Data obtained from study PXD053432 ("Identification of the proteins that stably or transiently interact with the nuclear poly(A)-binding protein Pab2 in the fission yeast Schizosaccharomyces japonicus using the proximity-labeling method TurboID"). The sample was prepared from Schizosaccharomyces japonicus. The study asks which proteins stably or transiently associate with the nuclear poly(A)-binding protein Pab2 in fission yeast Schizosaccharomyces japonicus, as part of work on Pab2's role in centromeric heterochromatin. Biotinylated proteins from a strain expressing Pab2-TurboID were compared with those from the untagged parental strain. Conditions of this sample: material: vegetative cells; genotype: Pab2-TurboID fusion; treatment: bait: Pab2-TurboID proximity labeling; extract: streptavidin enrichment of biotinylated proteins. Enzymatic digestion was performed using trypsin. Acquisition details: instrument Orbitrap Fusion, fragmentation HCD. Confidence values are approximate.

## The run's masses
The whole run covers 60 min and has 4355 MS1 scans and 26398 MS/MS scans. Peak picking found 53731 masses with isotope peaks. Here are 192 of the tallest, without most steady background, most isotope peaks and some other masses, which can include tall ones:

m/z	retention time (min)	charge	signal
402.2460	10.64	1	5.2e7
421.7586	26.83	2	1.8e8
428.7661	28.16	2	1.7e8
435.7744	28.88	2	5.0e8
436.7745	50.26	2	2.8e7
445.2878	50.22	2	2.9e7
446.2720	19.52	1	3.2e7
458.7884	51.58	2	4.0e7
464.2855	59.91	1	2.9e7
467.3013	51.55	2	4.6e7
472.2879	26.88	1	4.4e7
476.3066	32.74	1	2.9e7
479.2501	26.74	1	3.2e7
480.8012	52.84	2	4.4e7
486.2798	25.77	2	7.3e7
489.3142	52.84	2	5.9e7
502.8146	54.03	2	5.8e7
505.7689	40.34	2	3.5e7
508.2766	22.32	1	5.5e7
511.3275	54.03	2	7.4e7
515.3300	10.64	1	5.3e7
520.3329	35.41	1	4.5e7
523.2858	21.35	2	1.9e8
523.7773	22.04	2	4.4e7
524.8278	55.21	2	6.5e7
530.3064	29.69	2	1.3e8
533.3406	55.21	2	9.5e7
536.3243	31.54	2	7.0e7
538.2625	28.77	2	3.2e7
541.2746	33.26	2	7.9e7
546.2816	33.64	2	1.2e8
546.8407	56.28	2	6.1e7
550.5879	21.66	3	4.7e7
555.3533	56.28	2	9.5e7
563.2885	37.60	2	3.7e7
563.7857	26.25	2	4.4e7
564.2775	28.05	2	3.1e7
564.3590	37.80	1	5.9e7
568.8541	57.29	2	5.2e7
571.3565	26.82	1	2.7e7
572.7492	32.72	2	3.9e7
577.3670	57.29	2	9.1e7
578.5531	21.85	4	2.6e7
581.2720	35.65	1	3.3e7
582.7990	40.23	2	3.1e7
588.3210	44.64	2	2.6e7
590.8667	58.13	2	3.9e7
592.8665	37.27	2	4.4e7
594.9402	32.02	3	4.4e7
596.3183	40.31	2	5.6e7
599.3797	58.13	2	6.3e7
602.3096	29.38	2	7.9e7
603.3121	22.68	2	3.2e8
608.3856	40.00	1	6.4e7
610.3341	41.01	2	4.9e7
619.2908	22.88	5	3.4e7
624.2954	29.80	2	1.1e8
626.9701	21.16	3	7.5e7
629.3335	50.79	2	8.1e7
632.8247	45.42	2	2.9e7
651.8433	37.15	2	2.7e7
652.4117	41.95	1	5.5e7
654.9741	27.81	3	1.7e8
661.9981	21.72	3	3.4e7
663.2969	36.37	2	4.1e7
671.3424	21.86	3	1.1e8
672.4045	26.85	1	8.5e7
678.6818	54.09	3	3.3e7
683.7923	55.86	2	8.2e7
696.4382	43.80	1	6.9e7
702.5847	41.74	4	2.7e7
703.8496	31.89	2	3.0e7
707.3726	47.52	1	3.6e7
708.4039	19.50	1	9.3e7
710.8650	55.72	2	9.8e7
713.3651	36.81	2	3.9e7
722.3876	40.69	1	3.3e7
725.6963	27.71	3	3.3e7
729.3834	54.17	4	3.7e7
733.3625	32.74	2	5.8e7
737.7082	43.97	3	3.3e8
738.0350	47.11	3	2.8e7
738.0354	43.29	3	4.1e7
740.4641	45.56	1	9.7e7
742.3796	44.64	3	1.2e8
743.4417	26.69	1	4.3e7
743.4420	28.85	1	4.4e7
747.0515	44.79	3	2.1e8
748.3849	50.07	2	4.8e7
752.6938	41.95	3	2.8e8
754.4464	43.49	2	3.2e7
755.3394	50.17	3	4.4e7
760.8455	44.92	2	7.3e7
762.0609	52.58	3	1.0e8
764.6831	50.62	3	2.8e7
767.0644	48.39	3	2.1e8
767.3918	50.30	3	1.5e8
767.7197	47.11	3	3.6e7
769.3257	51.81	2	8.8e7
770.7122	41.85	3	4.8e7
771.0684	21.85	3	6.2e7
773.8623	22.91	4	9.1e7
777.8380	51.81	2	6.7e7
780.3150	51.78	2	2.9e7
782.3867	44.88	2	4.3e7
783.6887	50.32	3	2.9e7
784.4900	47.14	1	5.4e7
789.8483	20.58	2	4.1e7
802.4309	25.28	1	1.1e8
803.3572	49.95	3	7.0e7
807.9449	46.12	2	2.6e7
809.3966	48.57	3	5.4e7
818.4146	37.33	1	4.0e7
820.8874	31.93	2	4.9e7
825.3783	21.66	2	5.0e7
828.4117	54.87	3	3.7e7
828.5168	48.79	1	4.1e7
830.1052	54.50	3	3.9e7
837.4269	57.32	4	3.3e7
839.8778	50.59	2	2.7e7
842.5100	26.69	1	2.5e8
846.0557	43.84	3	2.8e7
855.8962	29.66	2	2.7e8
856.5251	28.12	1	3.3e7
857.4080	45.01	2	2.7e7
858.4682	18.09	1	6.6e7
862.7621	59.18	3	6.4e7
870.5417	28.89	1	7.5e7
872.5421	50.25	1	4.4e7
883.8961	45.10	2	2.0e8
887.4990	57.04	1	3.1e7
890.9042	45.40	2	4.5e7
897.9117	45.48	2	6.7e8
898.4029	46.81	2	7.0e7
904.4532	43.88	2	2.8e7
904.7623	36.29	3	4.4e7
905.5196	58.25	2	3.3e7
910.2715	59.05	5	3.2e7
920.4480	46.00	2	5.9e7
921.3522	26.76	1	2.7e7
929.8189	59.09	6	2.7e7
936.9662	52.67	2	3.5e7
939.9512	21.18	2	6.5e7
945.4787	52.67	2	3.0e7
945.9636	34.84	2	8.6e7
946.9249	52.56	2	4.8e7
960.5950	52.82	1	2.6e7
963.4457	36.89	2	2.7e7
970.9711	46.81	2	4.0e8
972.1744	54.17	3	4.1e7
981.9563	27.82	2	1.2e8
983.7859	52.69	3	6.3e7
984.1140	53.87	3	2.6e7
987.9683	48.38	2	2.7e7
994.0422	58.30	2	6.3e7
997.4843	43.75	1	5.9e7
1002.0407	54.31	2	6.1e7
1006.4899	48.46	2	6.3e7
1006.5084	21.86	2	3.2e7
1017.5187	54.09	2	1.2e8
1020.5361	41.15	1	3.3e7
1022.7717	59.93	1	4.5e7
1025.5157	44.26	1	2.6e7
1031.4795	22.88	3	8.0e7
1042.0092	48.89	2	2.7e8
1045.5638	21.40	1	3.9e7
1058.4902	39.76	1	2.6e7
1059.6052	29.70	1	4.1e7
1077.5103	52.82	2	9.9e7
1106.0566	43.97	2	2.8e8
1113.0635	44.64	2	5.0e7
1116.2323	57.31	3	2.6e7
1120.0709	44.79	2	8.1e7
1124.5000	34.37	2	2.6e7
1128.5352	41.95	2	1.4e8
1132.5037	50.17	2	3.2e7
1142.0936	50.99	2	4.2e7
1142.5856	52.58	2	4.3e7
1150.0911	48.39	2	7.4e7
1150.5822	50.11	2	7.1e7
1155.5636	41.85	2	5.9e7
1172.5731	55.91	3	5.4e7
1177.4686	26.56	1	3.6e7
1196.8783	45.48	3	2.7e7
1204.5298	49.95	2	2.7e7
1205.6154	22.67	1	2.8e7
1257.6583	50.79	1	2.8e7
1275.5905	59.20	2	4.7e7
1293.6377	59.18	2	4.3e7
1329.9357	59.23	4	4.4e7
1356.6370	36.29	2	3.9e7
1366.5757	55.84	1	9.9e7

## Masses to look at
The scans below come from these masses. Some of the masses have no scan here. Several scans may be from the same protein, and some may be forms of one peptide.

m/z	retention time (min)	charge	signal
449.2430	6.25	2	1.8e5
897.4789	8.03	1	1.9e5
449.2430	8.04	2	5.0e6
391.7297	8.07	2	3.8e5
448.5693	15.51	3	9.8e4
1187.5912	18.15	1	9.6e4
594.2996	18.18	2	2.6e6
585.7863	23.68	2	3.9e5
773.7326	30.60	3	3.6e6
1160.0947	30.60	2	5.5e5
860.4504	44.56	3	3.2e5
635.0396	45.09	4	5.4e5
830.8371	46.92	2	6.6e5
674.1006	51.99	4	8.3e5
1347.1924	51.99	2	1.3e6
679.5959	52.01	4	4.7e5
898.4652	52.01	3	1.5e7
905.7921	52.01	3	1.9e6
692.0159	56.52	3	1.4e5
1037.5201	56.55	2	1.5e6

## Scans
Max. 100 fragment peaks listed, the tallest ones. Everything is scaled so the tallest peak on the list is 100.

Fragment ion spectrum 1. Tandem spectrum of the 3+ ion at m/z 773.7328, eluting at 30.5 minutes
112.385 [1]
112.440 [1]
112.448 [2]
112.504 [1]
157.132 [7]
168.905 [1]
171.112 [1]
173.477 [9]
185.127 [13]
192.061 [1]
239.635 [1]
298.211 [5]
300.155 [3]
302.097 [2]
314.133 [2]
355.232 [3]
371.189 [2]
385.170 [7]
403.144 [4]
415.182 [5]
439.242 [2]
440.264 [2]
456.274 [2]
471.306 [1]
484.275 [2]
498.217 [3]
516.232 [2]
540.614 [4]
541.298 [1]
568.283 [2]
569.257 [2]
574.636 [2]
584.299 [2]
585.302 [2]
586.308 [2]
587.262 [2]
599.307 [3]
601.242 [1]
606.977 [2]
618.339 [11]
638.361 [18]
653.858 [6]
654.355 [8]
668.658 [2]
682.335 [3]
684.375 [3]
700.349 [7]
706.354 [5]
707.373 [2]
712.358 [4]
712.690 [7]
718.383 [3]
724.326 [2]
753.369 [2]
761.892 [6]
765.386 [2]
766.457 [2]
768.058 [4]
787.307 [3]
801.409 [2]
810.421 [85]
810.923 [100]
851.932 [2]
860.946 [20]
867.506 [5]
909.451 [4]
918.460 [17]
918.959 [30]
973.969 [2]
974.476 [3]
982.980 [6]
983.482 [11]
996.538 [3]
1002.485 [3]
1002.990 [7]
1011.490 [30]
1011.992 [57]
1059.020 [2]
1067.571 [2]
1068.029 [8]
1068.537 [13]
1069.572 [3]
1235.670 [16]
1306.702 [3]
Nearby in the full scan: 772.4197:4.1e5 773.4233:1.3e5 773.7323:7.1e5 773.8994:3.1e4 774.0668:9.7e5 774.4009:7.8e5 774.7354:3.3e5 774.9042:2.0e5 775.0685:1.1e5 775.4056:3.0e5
Identified fragments: 440.264 y4; 638.361 y6 +PT; 766.457 y7 +K; 867.506 y8 +T; 996.538 y9 +E; 1067.571 y10 +A; 1235.670 y12 +PA; 618.339 y12 2+; 1306.702 y13 +A; 653.858 y13 2+; 718.383 y14 2+ +E; 761.892 y15 2+ +S; 810.421 y16 2+ +P; 860.946 y17 2+ +T; 918.460 y18 2+ +D; 982.980 y19 2+ +E; 1011.490 y20 2+ +G; 1068.029 y21 2+ +L; 712.358 y21 3+; 185.127 b2 +AL; 298.211 b3 +L; 355.232 b4 +G; 484.275 b5 +E; 599.307 b6 +D; 700.349 b7 +T; 753.369 y15-NH3 2+; 801.409 y16-H2O 2+; 851.932 y17-H2O 2+; 909.451 y18-H2O 2+; 973.969 y19-H2O 2+; 974.476 y19-NH3 2+; 1002.485 y20-H2O 2+; 1002.990 y20-NH3 2+; 1059.020 y21-H2O 2+; 682.335 b7-H2O; 157.132 a2; 768.058 prec-NH3 3+; 171.112 int LG; 300.155 int LGE; 302.097 int GED; 314.133 int DTP; 385.170 int PSEA; 403.144 int GEDT; 415.182 int LGED; 654.355 y13 2+ isotope; 712.690 y21 3+ isotope; 810.923 y16 2+ isotope; 918.959 y18 2+ isotope; 983.482 y19 2+ isotope; 1011.992 y20 2+ isotope; 1068.537 y21 2+ isotope
ID: ALLGEDTPSEAPAAETKPTPAPR 99%
From: Serpine1 like protein (oga1, B6K6P6)

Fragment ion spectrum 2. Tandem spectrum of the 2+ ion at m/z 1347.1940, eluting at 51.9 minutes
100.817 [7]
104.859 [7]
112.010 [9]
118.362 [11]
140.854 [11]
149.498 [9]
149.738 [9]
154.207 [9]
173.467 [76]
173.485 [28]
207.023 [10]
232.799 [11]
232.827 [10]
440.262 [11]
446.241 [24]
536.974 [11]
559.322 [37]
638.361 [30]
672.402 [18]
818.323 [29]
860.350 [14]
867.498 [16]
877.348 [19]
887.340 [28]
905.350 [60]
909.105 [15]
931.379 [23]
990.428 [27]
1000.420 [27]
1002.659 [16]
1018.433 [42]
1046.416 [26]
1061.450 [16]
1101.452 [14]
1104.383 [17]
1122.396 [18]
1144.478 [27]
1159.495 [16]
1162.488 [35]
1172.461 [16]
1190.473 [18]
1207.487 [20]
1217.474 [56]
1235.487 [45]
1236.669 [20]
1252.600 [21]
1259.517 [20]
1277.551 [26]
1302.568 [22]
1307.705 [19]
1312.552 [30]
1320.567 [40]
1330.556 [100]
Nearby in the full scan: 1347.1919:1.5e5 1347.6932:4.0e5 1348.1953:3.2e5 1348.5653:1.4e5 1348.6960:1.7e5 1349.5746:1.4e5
Relative to scan 1, the neutral mass is about 374.20 Da heavier. Recurring here: that scan's y4, y6 and y8. Moved by the same mass: scan 1's b2 to 559.322 (b5 here), b3 to 672.402 (b6 here).
Identified fragments: 440.262 y4; 638.361 y6 +PT; 867.498 y8 +TK; 446.241 b4; 559.322 b5 +L; 672.402 b6 +L
ID: NLFALLGEDTPSEAPAAETKPTPAPR 60%; other 40%
From: Serpine1 like protein (oga1, B6K6P6), if the peptide is right

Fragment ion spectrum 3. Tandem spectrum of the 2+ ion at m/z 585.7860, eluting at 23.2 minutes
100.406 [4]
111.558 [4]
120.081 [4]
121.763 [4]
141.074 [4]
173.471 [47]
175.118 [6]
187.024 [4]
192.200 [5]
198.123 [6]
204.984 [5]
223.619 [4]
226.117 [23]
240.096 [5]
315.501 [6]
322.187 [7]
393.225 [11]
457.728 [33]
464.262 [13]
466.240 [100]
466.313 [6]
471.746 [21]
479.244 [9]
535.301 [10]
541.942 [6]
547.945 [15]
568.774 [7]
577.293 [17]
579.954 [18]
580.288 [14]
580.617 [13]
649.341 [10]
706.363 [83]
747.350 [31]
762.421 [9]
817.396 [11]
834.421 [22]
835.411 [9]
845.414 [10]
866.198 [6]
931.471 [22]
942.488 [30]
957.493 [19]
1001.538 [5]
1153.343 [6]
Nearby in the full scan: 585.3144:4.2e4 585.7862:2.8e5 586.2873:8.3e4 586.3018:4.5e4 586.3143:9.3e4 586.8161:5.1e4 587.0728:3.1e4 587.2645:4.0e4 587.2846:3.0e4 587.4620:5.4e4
Identified fragments: 175.118 y1 +R; 322.187 y2 +F; 393.225 y3 +A; 464.262 y4 +A; 535.301 y5 +A; 649.341 y6 +N; 706.363 y7 +G; 834.421 y8 +Q; 931.471 y9 +P; 466.240 y9 2+; 240.096 b2 +[-17.0265]-QQ; 817.396 y8-NH3; 457.728 y9-NH3 2+; 198.123 int QP-CO; 226.117 int QP; 120.081 F immonium
ID: [-17.0265]-QQPQGNAAAFR 99%
From: Serpine1 like protein (oga1, B6K6P6)

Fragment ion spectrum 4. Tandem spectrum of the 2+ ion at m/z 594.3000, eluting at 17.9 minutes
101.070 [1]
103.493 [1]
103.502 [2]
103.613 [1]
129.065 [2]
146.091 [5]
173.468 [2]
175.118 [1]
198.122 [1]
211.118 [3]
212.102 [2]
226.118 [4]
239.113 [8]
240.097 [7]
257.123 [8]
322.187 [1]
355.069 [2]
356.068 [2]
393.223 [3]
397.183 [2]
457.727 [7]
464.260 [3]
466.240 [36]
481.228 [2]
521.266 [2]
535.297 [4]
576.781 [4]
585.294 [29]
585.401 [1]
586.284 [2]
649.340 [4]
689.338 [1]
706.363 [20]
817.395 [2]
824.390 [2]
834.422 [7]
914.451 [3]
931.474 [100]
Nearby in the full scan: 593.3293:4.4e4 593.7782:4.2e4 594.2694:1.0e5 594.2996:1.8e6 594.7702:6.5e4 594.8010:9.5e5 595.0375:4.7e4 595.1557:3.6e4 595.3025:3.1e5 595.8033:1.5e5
Relative to scan 3, the neutral mass is about 17.03 Da heavier. Recurring here: scan 3's y3, y4, y5, y6, y7, y8, y9 and y9 2+. Shifted by that mass: scan 3's b2 to 257.123.
Identified fragments: 175.118 y1 +R; 322.187 y2 +F; 393.223 y3 +A; 464.260 y4 +A; 535.297 y5 +A; 649.340 y6 +N; 706.363 y7 +G; 834.422 y8 +Q; 931.474 y9 +P; 466.240 y9 2+; 257.123 b2 +QQ; 689.338 y7-NH3; 817.395 y8-NH3; 914.451 y9-NH3; 457.727 y9-NH3 2+; 239.113 b2-H2O; 240.097 b2-NH3; 101.070 a1; 585.294 prec-H2O 2+; 198.122 int QP-CO; 226.118 int QP; 397.183 int PQGN
ID: QQPQGNAAAFR 99%
From: Serpine1 like protein (oga1, B6K6P6)

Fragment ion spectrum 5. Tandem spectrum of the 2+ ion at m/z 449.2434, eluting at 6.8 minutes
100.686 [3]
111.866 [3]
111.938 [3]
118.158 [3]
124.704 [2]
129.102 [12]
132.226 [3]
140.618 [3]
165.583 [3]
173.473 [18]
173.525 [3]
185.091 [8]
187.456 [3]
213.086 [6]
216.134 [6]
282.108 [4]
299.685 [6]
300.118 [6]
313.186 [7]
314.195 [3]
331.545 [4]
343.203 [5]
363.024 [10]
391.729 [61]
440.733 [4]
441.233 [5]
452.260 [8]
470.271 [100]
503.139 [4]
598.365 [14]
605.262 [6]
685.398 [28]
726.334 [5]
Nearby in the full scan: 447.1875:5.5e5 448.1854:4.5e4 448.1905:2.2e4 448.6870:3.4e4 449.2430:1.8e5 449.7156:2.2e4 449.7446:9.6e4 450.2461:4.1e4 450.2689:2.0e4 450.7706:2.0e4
Identified fragments: 470.271 y4; 598.365 y5 +K; 299.685 y5 2+; 685.398 y6 +S; 343.203 y6 2+; 391.729 y7 2+ +P; 213.086 b2 +DP; 300.118 b3 +S; 452.260 y4-H2O; 282.108 b3-H2O; 185.091 a2; 440.733 prec-NH3 2+; 216.134 int SK; 313.186 int PSK
ID: DPSKPTPR 99%
From: Serpine1 like protein (oga1, B6K6P6)

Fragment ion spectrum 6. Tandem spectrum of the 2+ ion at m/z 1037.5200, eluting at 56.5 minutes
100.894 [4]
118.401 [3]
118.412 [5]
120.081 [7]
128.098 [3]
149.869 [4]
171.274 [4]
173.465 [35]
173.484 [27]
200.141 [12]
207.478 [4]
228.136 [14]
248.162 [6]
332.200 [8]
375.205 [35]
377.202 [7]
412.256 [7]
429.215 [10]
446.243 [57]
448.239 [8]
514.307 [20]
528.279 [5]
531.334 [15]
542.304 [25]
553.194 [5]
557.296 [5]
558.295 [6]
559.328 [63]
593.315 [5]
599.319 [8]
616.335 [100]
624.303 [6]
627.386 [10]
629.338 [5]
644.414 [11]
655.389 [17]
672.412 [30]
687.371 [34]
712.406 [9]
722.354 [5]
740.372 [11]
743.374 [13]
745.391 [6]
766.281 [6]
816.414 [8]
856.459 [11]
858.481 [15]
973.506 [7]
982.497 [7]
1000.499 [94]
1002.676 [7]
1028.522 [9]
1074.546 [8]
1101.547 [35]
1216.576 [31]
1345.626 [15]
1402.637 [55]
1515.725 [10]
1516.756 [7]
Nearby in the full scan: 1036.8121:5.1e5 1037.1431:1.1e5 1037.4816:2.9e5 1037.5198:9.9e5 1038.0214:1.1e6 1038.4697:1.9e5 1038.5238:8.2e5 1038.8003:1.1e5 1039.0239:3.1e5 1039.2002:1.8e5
Identified fragments: 248.162 y2 +TK; 377.202 y3 +E; 448.239 y4 +A; 616.335 y6 +PA; 687.371 y7 +A; 816.414 y8 +E; 1000.499 y10 +PS; 1101.547 y11 +T; 1216.576 y12 +D; 1345.626 y13 +E; 1402.637 y14 +G; 1515.725 y15 +L; 228.136 b2 +NL; 375.205 b3 +F; 446.243 b4 +A; 559.328 b5 +L; 672.412 b6 +L; 858.481 b8 +GE; 973.506 b9 +D; 1074.546 b10 +T; 982.497 y10-H2O; 429.215 b4-NH3; 542.304 b5-NH3; 655.389 b6-NH3; 712.406 b7-NH3; 200.141 a2; 531.334 a5; 644.414 a6; 1028.522 prec-H2O 2+; 332.200 int LFA; 120.081 F immonium
ID: NLFALLGEDTPSEAPAAETK 99%
From: Serpine1 like protein (oga1, B6K6P6)

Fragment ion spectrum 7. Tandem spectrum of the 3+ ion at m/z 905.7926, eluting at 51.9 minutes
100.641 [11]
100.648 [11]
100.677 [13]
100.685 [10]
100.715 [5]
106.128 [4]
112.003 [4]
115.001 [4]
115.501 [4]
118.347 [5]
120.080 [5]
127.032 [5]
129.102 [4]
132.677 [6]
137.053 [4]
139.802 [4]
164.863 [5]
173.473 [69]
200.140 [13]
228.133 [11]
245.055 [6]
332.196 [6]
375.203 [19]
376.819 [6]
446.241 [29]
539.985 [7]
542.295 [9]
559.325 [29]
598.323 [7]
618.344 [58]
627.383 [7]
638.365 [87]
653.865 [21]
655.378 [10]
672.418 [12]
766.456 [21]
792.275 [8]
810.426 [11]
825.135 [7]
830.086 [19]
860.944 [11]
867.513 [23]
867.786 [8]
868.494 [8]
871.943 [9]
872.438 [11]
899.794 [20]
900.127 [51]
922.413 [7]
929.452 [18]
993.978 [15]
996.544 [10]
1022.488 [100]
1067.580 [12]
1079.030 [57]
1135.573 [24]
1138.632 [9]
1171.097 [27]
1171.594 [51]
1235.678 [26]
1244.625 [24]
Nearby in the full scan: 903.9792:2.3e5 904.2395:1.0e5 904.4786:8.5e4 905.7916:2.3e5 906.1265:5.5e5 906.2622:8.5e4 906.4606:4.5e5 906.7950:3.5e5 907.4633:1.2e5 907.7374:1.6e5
Against scan 1, this peptide measures about 396.18 Da heavier. Recurring here: that scan's y8, y9, y10, y12, y12 2+, y13 2+, y16 2+ and y17 2+.
Identified fragments: 638.365 y6; 766.456 y7 +K; 867.513 y8 +T; 996.544 y9 +E; 1067.580 y10 +A; 1138.632 y11 +A; 1235.678 y12 +P; 618.344 y12 2+; 653.865 y13 2+ +A; 810.426 y16 2+ +PSE; 860.944 y17 2+ +T; 929.452 y18 2+ +D[+21.9819]; 993.978 y19 2+ +E; 1022.488 y20 2+ +G; 1079.030 y21 2+ +L; 1135.573 y22 2+ +L; 1171.097 y23 2+ +A; 1244.625 y24 2+ +F; 830.086 y24 3+; 867.786 y25 3+ +L; 228.133 b2 +NL; 375.203 b3 +F; 446.241 b4 +A; 559.325 b5 +L; 672.418 b6 +L; 542.295 b5-NH3; 655.378 b6-NH3; 200.140 a2; 899.794 prec-H2O 3+; 900.127 prec-NH3 3+; 332.196 int LFA; 598.323 int PAAETK; 120.080 F immonium; 1171.594 y23 2+ isotope
ID: NLFALLGEDTPSEAPAAETKPTPAPR with a sodium ion in place of a proton (+21.982 Da); the site is not settled 90%
From: Serpine1 like protein (oga1, B6K6P6)

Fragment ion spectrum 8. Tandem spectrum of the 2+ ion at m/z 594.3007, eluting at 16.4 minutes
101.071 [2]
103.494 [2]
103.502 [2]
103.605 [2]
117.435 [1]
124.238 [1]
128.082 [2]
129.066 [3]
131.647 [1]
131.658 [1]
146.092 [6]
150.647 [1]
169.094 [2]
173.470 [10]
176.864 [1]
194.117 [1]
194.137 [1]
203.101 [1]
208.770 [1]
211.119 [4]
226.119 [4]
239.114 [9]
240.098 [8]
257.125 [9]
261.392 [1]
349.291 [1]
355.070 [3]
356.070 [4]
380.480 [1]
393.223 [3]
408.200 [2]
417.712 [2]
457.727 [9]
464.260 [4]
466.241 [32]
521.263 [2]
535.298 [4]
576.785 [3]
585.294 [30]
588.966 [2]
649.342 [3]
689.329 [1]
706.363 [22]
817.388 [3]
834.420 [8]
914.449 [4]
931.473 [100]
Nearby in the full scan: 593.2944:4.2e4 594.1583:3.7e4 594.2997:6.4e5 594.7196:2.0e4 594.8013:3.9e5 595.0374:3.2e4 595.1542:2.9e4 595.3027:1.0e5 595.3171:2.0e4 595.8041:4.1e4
The same precursor as scan 4, but 2 min earlier. Shared peaks include that scan's y3, y4, y5, y6, y7, y8, y9 and y9 2+.
Identified fragments: 393.223 y3 +AFR; 464.260 y4 +A; 535.298 y5 +A; 649.342 y6 +N; 706.363 y7 +G; 834.420 y8 +Q; 417.712 y8 2+; 931.473 y9 +P; 466.241 y9 2+; 257.125 b2 +QQ; 689.329 y7-NH3; 817.388 y8-NH3; 914.449 y9-NH3; 457.727 y9-NH3 2+; 239.114 b2-H2O; 240.098 b2-NH3; 101.071 a1; 585.294 prec-H2O 2+; 226.119 int QP
ID: QQPQGNAAAFR 99%
From: Serpine1 like protein (oga1, B6K6P6)

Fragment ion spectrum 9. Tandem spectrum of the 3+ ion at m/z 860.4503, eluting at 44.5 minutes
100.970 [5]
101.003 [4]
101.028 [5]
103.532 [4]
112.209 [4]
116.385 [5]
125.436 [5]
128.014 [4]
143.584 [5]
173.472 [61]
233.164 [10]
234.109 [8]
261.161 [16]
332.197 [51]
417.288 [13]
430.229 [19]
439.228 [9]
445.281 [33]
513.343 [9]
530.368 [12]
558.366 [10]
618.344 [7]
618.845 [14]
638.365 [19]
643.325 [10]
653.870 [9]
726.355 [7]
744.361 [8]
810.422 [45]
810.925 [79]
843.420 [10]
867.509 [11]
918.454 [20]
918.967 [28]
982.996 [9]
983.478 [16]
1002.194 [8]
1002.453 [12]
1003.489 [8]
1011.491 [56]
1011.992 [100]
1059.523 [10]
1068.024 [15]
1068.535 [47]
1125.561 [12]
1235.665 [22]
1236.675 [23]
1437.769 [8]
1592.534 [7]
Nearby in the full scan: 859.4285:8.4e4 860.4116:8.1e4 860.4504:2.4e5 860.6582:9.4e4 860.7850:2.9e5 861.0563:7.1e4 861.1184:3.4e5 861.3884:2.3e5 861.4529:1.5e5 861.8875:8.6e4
Against scan 1, this peptide measures about 260.15 Da heavier. The peaks in common include scan 1's y12, y12 2+, y13 2+, y16 2+, y18 2+, y19 2+, y20 2+ and y21 2+. Moved by the same mass: scan 1's b2 to 445.281 (b4 here), b3 to 558.366 (b5 here).
Identified fragments: 638.365 y6; 867.509 y8 +TK; 1235.665 y12; 618.344 y12 2+; 653.870 y13 2+ +A; 810.422 y16 2+ +PSE; 918.454 y18 2+ +DT; 982.996 y19 2+ +E; 1011.491 y20 2+ +G; 1068.024 y21 2+ +L; 261.161 b2 +LF; 332.197 b3 +A; 445.281 b4 +L; 558.366 b5 +L; 1059.523 y21-NH3 2+; 233.164 a2; 417.288 a4; 530.368 a5; 430.229 int AETK; 810.925 y16 2+ isotope; 1011.992 y20 2+ isotope; 1236.675 y12 isotope
ID: LFALLGEDTPSEAPAAETKPTPAPR 90%
From: Serpine1 like protein (oga1, B6K6P6)

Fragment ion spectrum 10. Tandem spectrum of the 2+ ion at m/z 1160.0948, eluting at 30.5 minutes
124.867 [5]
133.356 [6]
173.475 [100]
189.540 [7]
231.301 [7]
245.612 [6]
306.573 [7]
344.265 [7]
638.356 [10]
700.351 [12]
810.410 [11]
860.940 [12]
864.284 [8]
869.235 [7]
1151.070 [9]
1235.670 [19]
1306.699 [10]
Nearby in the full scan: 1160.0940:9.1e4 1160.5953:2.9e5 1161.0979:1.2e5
Same neutral mass as scan 1, in a different charge state and at about the same time. The peaks in common include scan 1's b7, y6, y12, y13, y16 2+ and y17 2+.
Identified fragments: 638.356 y6; 1235.670 y12; 1306.699 y13 +A; 810.410 y16 2+ +PSE; 860.940 y17 2+ +T; 700.351 b7; 1151.070 prec-H2O 2+
ID: ALLGEDTPSEAPAAETKPTPAPR 60%; other 40%
From: Serpine1 like protein (oga1, B6K6P6), if the peptide is right

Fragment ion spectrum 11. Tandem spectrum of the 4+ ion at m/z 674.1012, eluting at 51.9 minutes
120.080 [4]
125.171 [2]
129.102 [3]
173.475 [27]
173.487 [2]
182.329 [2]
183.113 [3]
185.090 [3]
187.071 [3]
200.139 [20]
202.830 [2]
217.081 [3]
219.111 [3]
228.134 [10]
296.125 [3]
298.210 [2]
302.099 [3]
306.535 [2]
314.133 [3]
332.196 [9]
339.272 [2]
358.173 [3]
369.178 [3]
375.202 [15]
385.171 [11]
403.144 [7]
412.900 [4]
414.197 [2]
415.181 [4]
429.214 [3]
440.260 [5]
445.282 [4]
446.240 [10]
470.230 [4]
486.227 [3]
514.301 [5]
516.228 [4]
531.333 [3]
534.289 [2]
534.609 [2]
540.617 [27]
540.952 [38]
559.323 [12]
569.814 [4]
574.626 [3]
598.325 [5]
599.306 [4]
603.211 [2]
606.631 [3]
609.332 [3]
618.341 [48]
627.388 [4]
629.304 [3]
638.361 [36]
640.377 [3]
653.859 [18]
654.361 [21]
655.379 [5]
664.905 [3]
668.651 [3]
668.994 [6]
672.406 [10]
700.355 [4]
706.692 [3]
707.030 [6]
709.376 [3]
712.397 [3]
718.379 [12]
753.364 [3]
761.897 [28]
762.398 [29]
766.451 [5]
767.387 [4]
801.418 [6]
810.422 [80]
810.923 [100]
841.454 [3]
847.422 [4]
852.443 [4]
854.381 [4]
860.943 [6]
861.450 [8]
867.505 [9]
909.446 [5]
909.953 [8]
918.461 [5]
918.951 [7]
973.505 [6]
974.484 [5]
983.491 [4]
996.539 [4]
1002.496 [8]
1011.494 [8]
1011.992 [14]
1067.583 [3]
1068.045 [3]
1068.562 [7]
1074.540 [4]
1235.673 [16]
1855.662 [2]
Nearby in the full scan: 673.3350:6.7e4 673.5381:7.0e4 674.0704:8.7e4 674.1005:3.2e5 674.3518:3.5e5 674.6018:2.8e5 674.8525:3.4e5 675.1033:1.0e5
Compared with scan 7, the neutral mass is about 21.98 Da lighter. The peaks in common include scan 7's y8, y9, y10, y12, y12 2+, y13 2+, y16 2+ and y17 2+. Moved by the same mass, divided by the ion's charge: that scan's y18 2+ to 918.461, y20 2+ to 1011.494.
Identified fragments: 440.260 y4; 638.361 y6 +PT; 766.451 y7 +K; 867.505 y8 +T; 996.539 y9 +E; 1067.583 y10 +A; 569.814 y11 2+ +A; 1235.673 y12 +P; 618.341 y12 2+; 653.859 y13 2+ +A; 718.379 y14 2+ +E; 761.897 y15 2+ +S; 810.422 y16 2+ +P; 540.617 y16 3+; 860.943 y17 2+ +T; 918.461 y18 2+ +D; 1011.494 y20 2+ +GE; 228.134 b2 +NL; 375.202 b3 +F; 446.240 b4 +A; 559.323 b5 +L; 672.406 b6 +L; 973.505 b9 +GED; 1074.540 b10 +T; 609.332 y12-H2O 2+; 709.376 y14-H2O 2+; 801.418 y16-H2O 2+; 909.446 y18-H2O 2+; 909.953 y18-NH3 2+; 358.173 b3-NH3; 429.214 b4-NH3; 655.379 b6-NH3; 712.397 b7-NH3; 200.139 a2; 185.090 int PS; 187.071 int GE; 217.081 int DT; 219.111 int FA; 296.125 int DTP-H2O; 298.210 int ALL; 302.099 int GED; 314.133 int DTP; 332.196 int LFA; 369.178 int EAPA; 385.171 int PSEA; 403.144 int GEDT; 415.181 int LGED; 445.282 int LFAL; 120.080 F immonium; 540.952 y16 3+ isotope; 654.361 y13 2+ isotope; 762.398 y15 2+ isotope; 810.923 y16 2+ isotope; 861.450 y17 2+ isotope; 1011.992 y20 2+ isotope
ID: NLFALLGEDTPSEAPAAETKPTPAPR 99%
From: Serpine1 like protein (oga1, B6K6P6)

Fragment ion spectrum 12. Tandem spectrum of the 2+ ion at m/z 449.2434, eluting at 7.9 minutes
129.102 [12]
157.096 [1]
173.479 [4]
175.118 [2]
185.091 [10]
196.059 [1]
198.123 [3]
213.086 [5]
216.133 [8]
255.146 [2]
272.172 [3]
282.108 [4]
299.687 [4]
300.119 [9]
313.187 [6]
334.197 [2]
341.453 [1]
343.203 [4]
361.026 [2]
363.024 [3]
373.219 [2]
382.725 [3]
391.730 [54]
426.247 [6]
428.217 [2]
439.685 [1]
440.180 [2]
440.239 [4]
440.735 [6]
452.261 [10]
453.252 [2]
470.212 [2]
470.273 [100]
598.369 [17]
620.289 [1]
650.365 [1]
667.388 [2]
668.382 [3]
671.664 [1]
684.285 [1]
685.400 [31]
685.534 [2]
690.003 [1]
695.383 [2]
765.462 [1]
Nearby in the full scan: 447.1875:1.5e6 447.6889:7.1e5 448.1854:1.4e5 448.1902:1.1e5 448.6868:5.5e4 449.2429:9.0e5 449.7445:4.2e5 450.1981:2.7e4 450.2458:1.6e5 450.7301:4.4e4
Same precursor as scan 5. Shared peaks include that scan's b2, b3, y4, y5, y5 2+, y6, y6 2+ and y7 2+.
Identified fragments: 175.118 y1 +R; 272.172 y2 +P; 373.219 y3 +T; 470.273 y4 +P; 598.369 y5 +K; 299.687 y5 2+; 685.400 y6 +S; 343.203 y6 2+; 391.730 y7 2+ +P; 213.086 b2 +DP; 300.119 b3 +S; 428.217 b4 +K; 255.146 y2-NH3; 452.261 y4-H2O; 453.252 y4-NH3; 667.388 y6-H2O; 334.197 y6-H2O 2+; 382.725 y7-H2O 2+; 282.108 b3-H2O; 185.091 a2; 440.239 prec-H2O 2+; 440.735 prec-NH3 2+; 198.123 int SK-H2O; 216.133 int SK; 313.187 int PSK
ID: DPSKPTPR 99%
From: Serpine1 like protein (oga1, B6K6P6)

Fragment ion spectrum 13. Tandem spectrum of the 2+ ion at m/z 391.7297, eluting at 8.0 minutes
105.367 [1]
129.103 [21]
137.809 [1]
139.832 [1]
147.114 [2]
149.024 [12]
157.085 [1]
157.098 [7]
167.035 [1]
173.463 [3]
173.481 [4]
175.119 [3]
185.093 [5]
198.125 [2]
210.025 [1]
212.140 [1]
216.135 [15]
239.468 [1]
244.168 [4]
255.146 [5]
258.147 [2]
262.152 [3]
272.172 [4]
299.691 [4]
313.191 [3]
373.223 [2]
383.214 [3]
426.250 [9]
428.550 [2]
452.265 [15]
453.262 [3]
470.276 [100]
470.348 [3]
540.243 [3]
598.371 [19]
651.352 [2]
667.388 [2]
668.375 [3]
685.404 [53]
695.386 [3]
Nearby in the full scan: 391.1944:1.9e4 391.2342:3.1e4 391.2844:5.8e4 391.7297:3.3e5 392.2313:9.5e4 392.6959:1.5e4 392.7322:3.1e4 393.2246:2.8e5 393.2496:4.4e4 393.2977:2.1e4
Relative to scan 5, the neutral mass is about 115.03 Da lighter. Recurring here: that scan's y4, y5, y5 2+ and y6. Moved by the same mass: scan 5's b3 to 185.093 (b2 here).
Identified fragments: 175.119 y1 +R; 272.172 y2 +P; 373.223 y3 +T; 470.276 y4 +P; 598.371 y5 +K; 299.691 y5 2+; 685.404 y6 +S; 185.093 b2 +PS; 313.191 b3 +K; 255.146 y2-NH3; 452.265 y4-H2O; 667.388 y6-H2O; 668.375 y6-NH3; 157.098 a2; 383.214 prec-NH3 2+; 198.125 int SK-H2O; 216.135 int SK
ID: PSKPTPR 99%
From: Serpine1 like protein (oga1, B6K6P6)

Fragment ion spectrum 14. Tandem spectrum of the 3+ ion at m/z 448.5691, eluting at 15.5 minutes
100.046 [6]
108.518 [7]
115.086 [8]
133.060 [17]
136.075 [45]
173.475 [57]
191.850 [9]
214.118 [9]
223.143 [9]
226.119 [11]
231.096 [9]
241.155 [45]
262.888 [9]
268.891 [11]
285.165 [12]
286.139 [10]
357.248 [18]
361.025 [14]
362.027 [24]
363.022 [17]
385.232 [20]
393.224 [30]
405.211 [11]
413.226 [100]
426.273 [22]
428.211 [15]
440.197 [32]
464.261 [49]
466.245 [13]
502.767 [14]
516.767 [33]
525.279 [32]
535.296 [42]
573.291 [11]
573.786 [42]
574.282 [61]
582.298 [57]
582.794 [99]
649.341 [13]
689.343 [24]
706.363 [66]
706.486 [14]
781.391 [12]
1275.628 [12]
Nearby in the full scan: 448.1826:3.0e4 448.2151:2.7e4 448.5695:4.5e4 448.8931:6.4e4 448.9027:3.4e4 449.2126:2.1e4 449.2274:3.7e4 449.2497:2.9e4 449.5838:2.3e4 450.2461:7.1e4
Relative to scan 8, this peptide measures about 156.10 Da heavier. Shared peaks include scan 8's y3, y4, y5, y6, y7 and y9 2+. Moved by the same mass: that scan's b2 to 413.226 (b3 here).
Identified fragments: 393.224 y3 +AFR; 464.261 y4 +A; 535.296 y5 +A; 649.341 y6 +N; 706.363 y7 +G; 466.245 y9 2+ +PQ; 285.165 b2 +RQ; 413.226 b3 +Q; 689.343 y7-NH3; 385.232 a3; 214.118 int AAA
ID: RQQPQGNAAAFR 99%
From: Serpine1 like protein (oga1, B6K6P6)

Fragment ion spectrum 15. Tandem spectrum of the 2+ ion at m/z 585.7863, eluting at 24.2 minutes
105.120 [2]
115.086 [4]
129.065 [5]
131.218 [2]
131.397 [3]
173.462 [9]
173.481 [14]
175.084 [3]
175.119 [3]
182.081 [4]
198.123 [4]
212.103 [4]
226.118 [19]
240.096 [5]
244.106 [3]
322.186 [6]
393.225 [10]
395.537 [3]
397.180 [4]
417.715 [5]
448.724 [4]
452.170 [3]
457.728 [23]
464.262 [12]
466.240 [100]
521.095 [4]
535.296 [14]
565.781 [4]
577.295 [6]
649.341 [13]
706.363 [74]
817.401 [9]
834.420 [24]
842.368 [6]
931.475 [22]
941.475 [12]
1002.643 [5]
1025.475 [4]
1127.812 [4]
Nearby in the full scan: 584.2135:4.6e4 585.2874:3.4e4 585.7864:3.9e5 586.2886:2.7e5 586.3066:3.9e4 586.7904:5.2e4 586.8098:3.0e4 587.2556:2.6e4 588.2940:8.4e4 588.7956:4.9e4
Same precursor as scan 3. Recurring here: scan 3's y3, y4, y5, y6, y7, y8, y9 and y9 2+.
Identified fragments: 175.119 y1 +R; 322.186 y2 +F; 393.225 y3 +A; 464.262 y4 +A; 535.296 y5 +A; 649.341 y6 +N; 706.363 y7 +G; 834.420 y8 +Q; 417.715 y8 2+; 931.475 y9 +P; 466.240 y9 2+; 240.096 b2 +[-17.0265]-QQ; 817.401 y8-NH3; 457.728 y9-NH3 2+; 212.103 a2; 198.123 int QP-CO; 226.118 int QP; 397.180 int PQGN
ID: [-17.0265]-QQPQGNAAAFR 99%
From: Serpine1 like protein (oga1, B6K6P6)

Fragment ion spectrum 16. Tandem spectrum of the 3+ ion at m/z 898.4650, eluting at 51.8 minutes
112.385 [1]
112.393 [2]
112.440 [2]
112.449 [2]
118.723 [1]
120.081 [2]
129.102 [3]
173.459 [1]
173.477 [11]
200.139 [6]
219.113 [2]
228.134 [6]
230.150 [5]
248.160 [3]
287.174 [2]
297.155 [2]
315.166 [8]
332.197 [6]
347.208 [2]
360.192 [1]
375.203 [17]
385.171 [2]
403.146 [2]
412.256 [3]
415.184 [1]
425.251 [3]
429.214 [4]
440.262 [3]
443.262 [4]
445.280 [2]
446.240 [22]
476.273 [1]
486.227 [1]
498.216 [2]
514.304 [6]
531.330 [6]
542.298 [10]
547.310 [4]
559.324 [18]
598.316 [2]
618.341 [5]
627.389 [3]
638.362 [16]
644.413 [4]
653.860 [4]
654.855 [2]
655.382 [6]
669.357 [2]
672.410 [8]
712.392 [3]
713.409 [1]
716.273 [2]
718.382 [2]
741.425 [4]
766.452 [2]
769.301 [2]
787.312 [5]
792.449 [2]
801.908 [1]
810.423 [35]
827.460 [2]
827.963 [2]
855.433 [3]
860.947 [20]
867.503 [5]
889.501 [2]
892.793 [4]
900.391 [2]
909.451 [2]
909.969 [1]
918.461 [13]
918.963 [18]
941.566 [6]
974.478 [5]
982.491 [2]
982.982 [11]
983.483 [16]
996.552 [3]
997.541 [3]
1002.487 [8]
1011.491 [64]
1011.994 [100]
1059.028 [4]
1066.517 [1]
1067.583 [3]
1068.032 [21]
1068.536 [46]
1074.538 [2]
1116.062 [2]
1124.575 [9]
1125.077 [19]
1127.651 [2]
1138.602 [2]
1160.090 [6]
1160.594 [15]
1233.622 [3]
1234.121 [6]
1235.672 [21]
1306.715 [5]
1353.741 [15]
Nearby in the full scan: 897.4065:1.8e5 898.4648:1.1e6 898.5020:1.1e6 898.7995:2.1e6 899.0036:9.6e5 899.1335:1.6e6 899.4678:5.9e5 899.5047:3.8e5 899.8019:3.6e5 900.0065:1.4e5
Same neutral mass as scan 11, in a different charge state and at about the same time. Recurring here: scan 11's y12, y12 2+, y13 2+, y14 2+, y16 2+, y17 2+, y18 2+ and y20 2+.
Identified fragments: 440.262 y4; 638.362 y6 +PT; 766.452 y7 +K; 867.503 y8 +T; 996.552 y9 +E; 1067.583 y10 +A; 1235.672 y12 +PA; 618.341 y12 2+; 1306.715 y13 +A; 653.860 y13 2+; 718.382 y14 2+ +E; 810.423 y16 2+ +PS; 860.947 y17 2+ +T; 918.461 y18 2+ +D; 982.982 y19 2+ +E; 1011.491 y20 2+ +G; 1068.032 y21 2+ +L; 1124.575 y22 2+ +L; 1160.090 y23 2+ +A; 1233.622 y24 2+ +F; 228.134 b2 +NL; 375.203 b3 +F; 446.240 b4 +A; 559.324 b5 +L; 672.410 b6 +L; 1074.538 b10; 425.251 y8-H2O 2+; 801.908 y16-NH3 2+; 909.451 y18-H2O 2+; 974.478 y19-NH3 2+; 1002.487 y20-H2O 2+; 1059.028 y21-H2O 2+; 1116.062 y22-NH3 2+; 429.214 b4-NH3; 542.298 b5-NH3; 655.382 b6-NH3; 1068.536 b21-NH3 2+; 200.139 a2; 347.208 a3; 531.330 a5; 644.413 a6; 892.793 prec-NH3 3+; 219.113 int FA; 230.150 int TK; 332.197 int LFA; 385.171 int PSEA; 403.146 int GEDT; 415.184 int LGED; 445.280 int LFAL; 598.316 int PAAETK; 120.081 F immonium; 918.963 y18 2+ isotope; 983.483 y19 2+ isotope; 1011.994 y20 2+ isotope; 1125.077 y22 2+ isotope; 1160.594 y23 2+ isotope; 1234.121 y24 2+ isotope
ID: NLFALLGEDTPSEAPAAETKPTPAPR 99%
From: Serpine1 like protein (oga1, B6K6P6)
Likely interfering peptide: AAATKPEWPLAIALDTK (2+), giving 248.160 y2; 315.166 b4; 443.262 b5; 476.273 y4; 547.310 y5; 669.357 b7; 855.433 b8; 941.566 y9; 1127.651 y10; 1353.741 y12

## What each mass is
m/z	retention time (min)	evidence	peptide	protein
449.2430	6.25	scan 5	DPSKPTPR	oga1
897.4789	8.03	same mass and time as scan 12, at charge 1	DPSKPTPR	oga1
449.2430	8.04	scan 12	DPSKPTPR	oga1
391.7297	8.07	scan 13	PSKPTPR	oga1
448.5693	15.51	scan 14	RQQPQGNAAAFR	oga1
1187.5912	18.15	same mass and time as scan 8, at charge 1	QQPQGNAAAFR	oga1
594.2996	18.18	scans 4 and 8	QQPQGNAAAFR	oga1
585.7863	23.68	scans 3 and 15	[-17.0265]-QQPQGNAAAFR	oga1
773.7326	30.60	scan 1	ALLGEDTPSEAPAAETKPTPAPR	oga1
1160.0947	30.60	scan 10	ALLGEDTPSEAPAAETKPTPAPR (uncertain)	oga1, if the peptide is right
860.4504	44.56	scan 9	LFALLGEDTPSEAPAAETKPTPAPR	oga1
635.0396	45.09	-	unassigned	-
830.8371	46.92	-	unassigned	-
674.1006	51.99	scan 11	NLFALLGEDTPSEAPAAETKPTPAPR	oga1
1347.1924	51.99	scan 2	NLFALLGEDTPSEAPAAETKPTPAPR (uncertain)	oga1, if the peptide is right
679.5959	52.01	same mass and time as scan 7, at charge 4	NLFALLGEDTPSEAPAAETKPTPAPR with a sodium ion in place of a proton (+21.982 Da) (unlocalised)	oga1
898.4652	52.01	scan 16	NLFALLGEDTPSEAPAAETKPTPAPR	oga1
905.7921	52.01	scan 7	NLFALLGEDTPSEAPAAETKPTPAPR with a sodium ion in place of a proton (+21.982 Da) (unlocalised)	oga1
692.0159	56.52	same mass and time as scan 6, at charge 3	NLFALLGEDTPSEAPAAETK	oga1
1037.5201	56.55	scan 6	NLFALLGEDTPSEAPAAETK	oga1

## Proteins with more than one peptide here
- Scans 1, 3, 4, 5, 6, 7, 8, 9, 11, 12, 13, 14, 15 and 16: 8 peptides of Serpine1 like protein (oga1, B6K6P6). These scans cover residues 7-32, 45-52 and 69-80 of its 277 residues. Scans 2 and 10 may belong here too.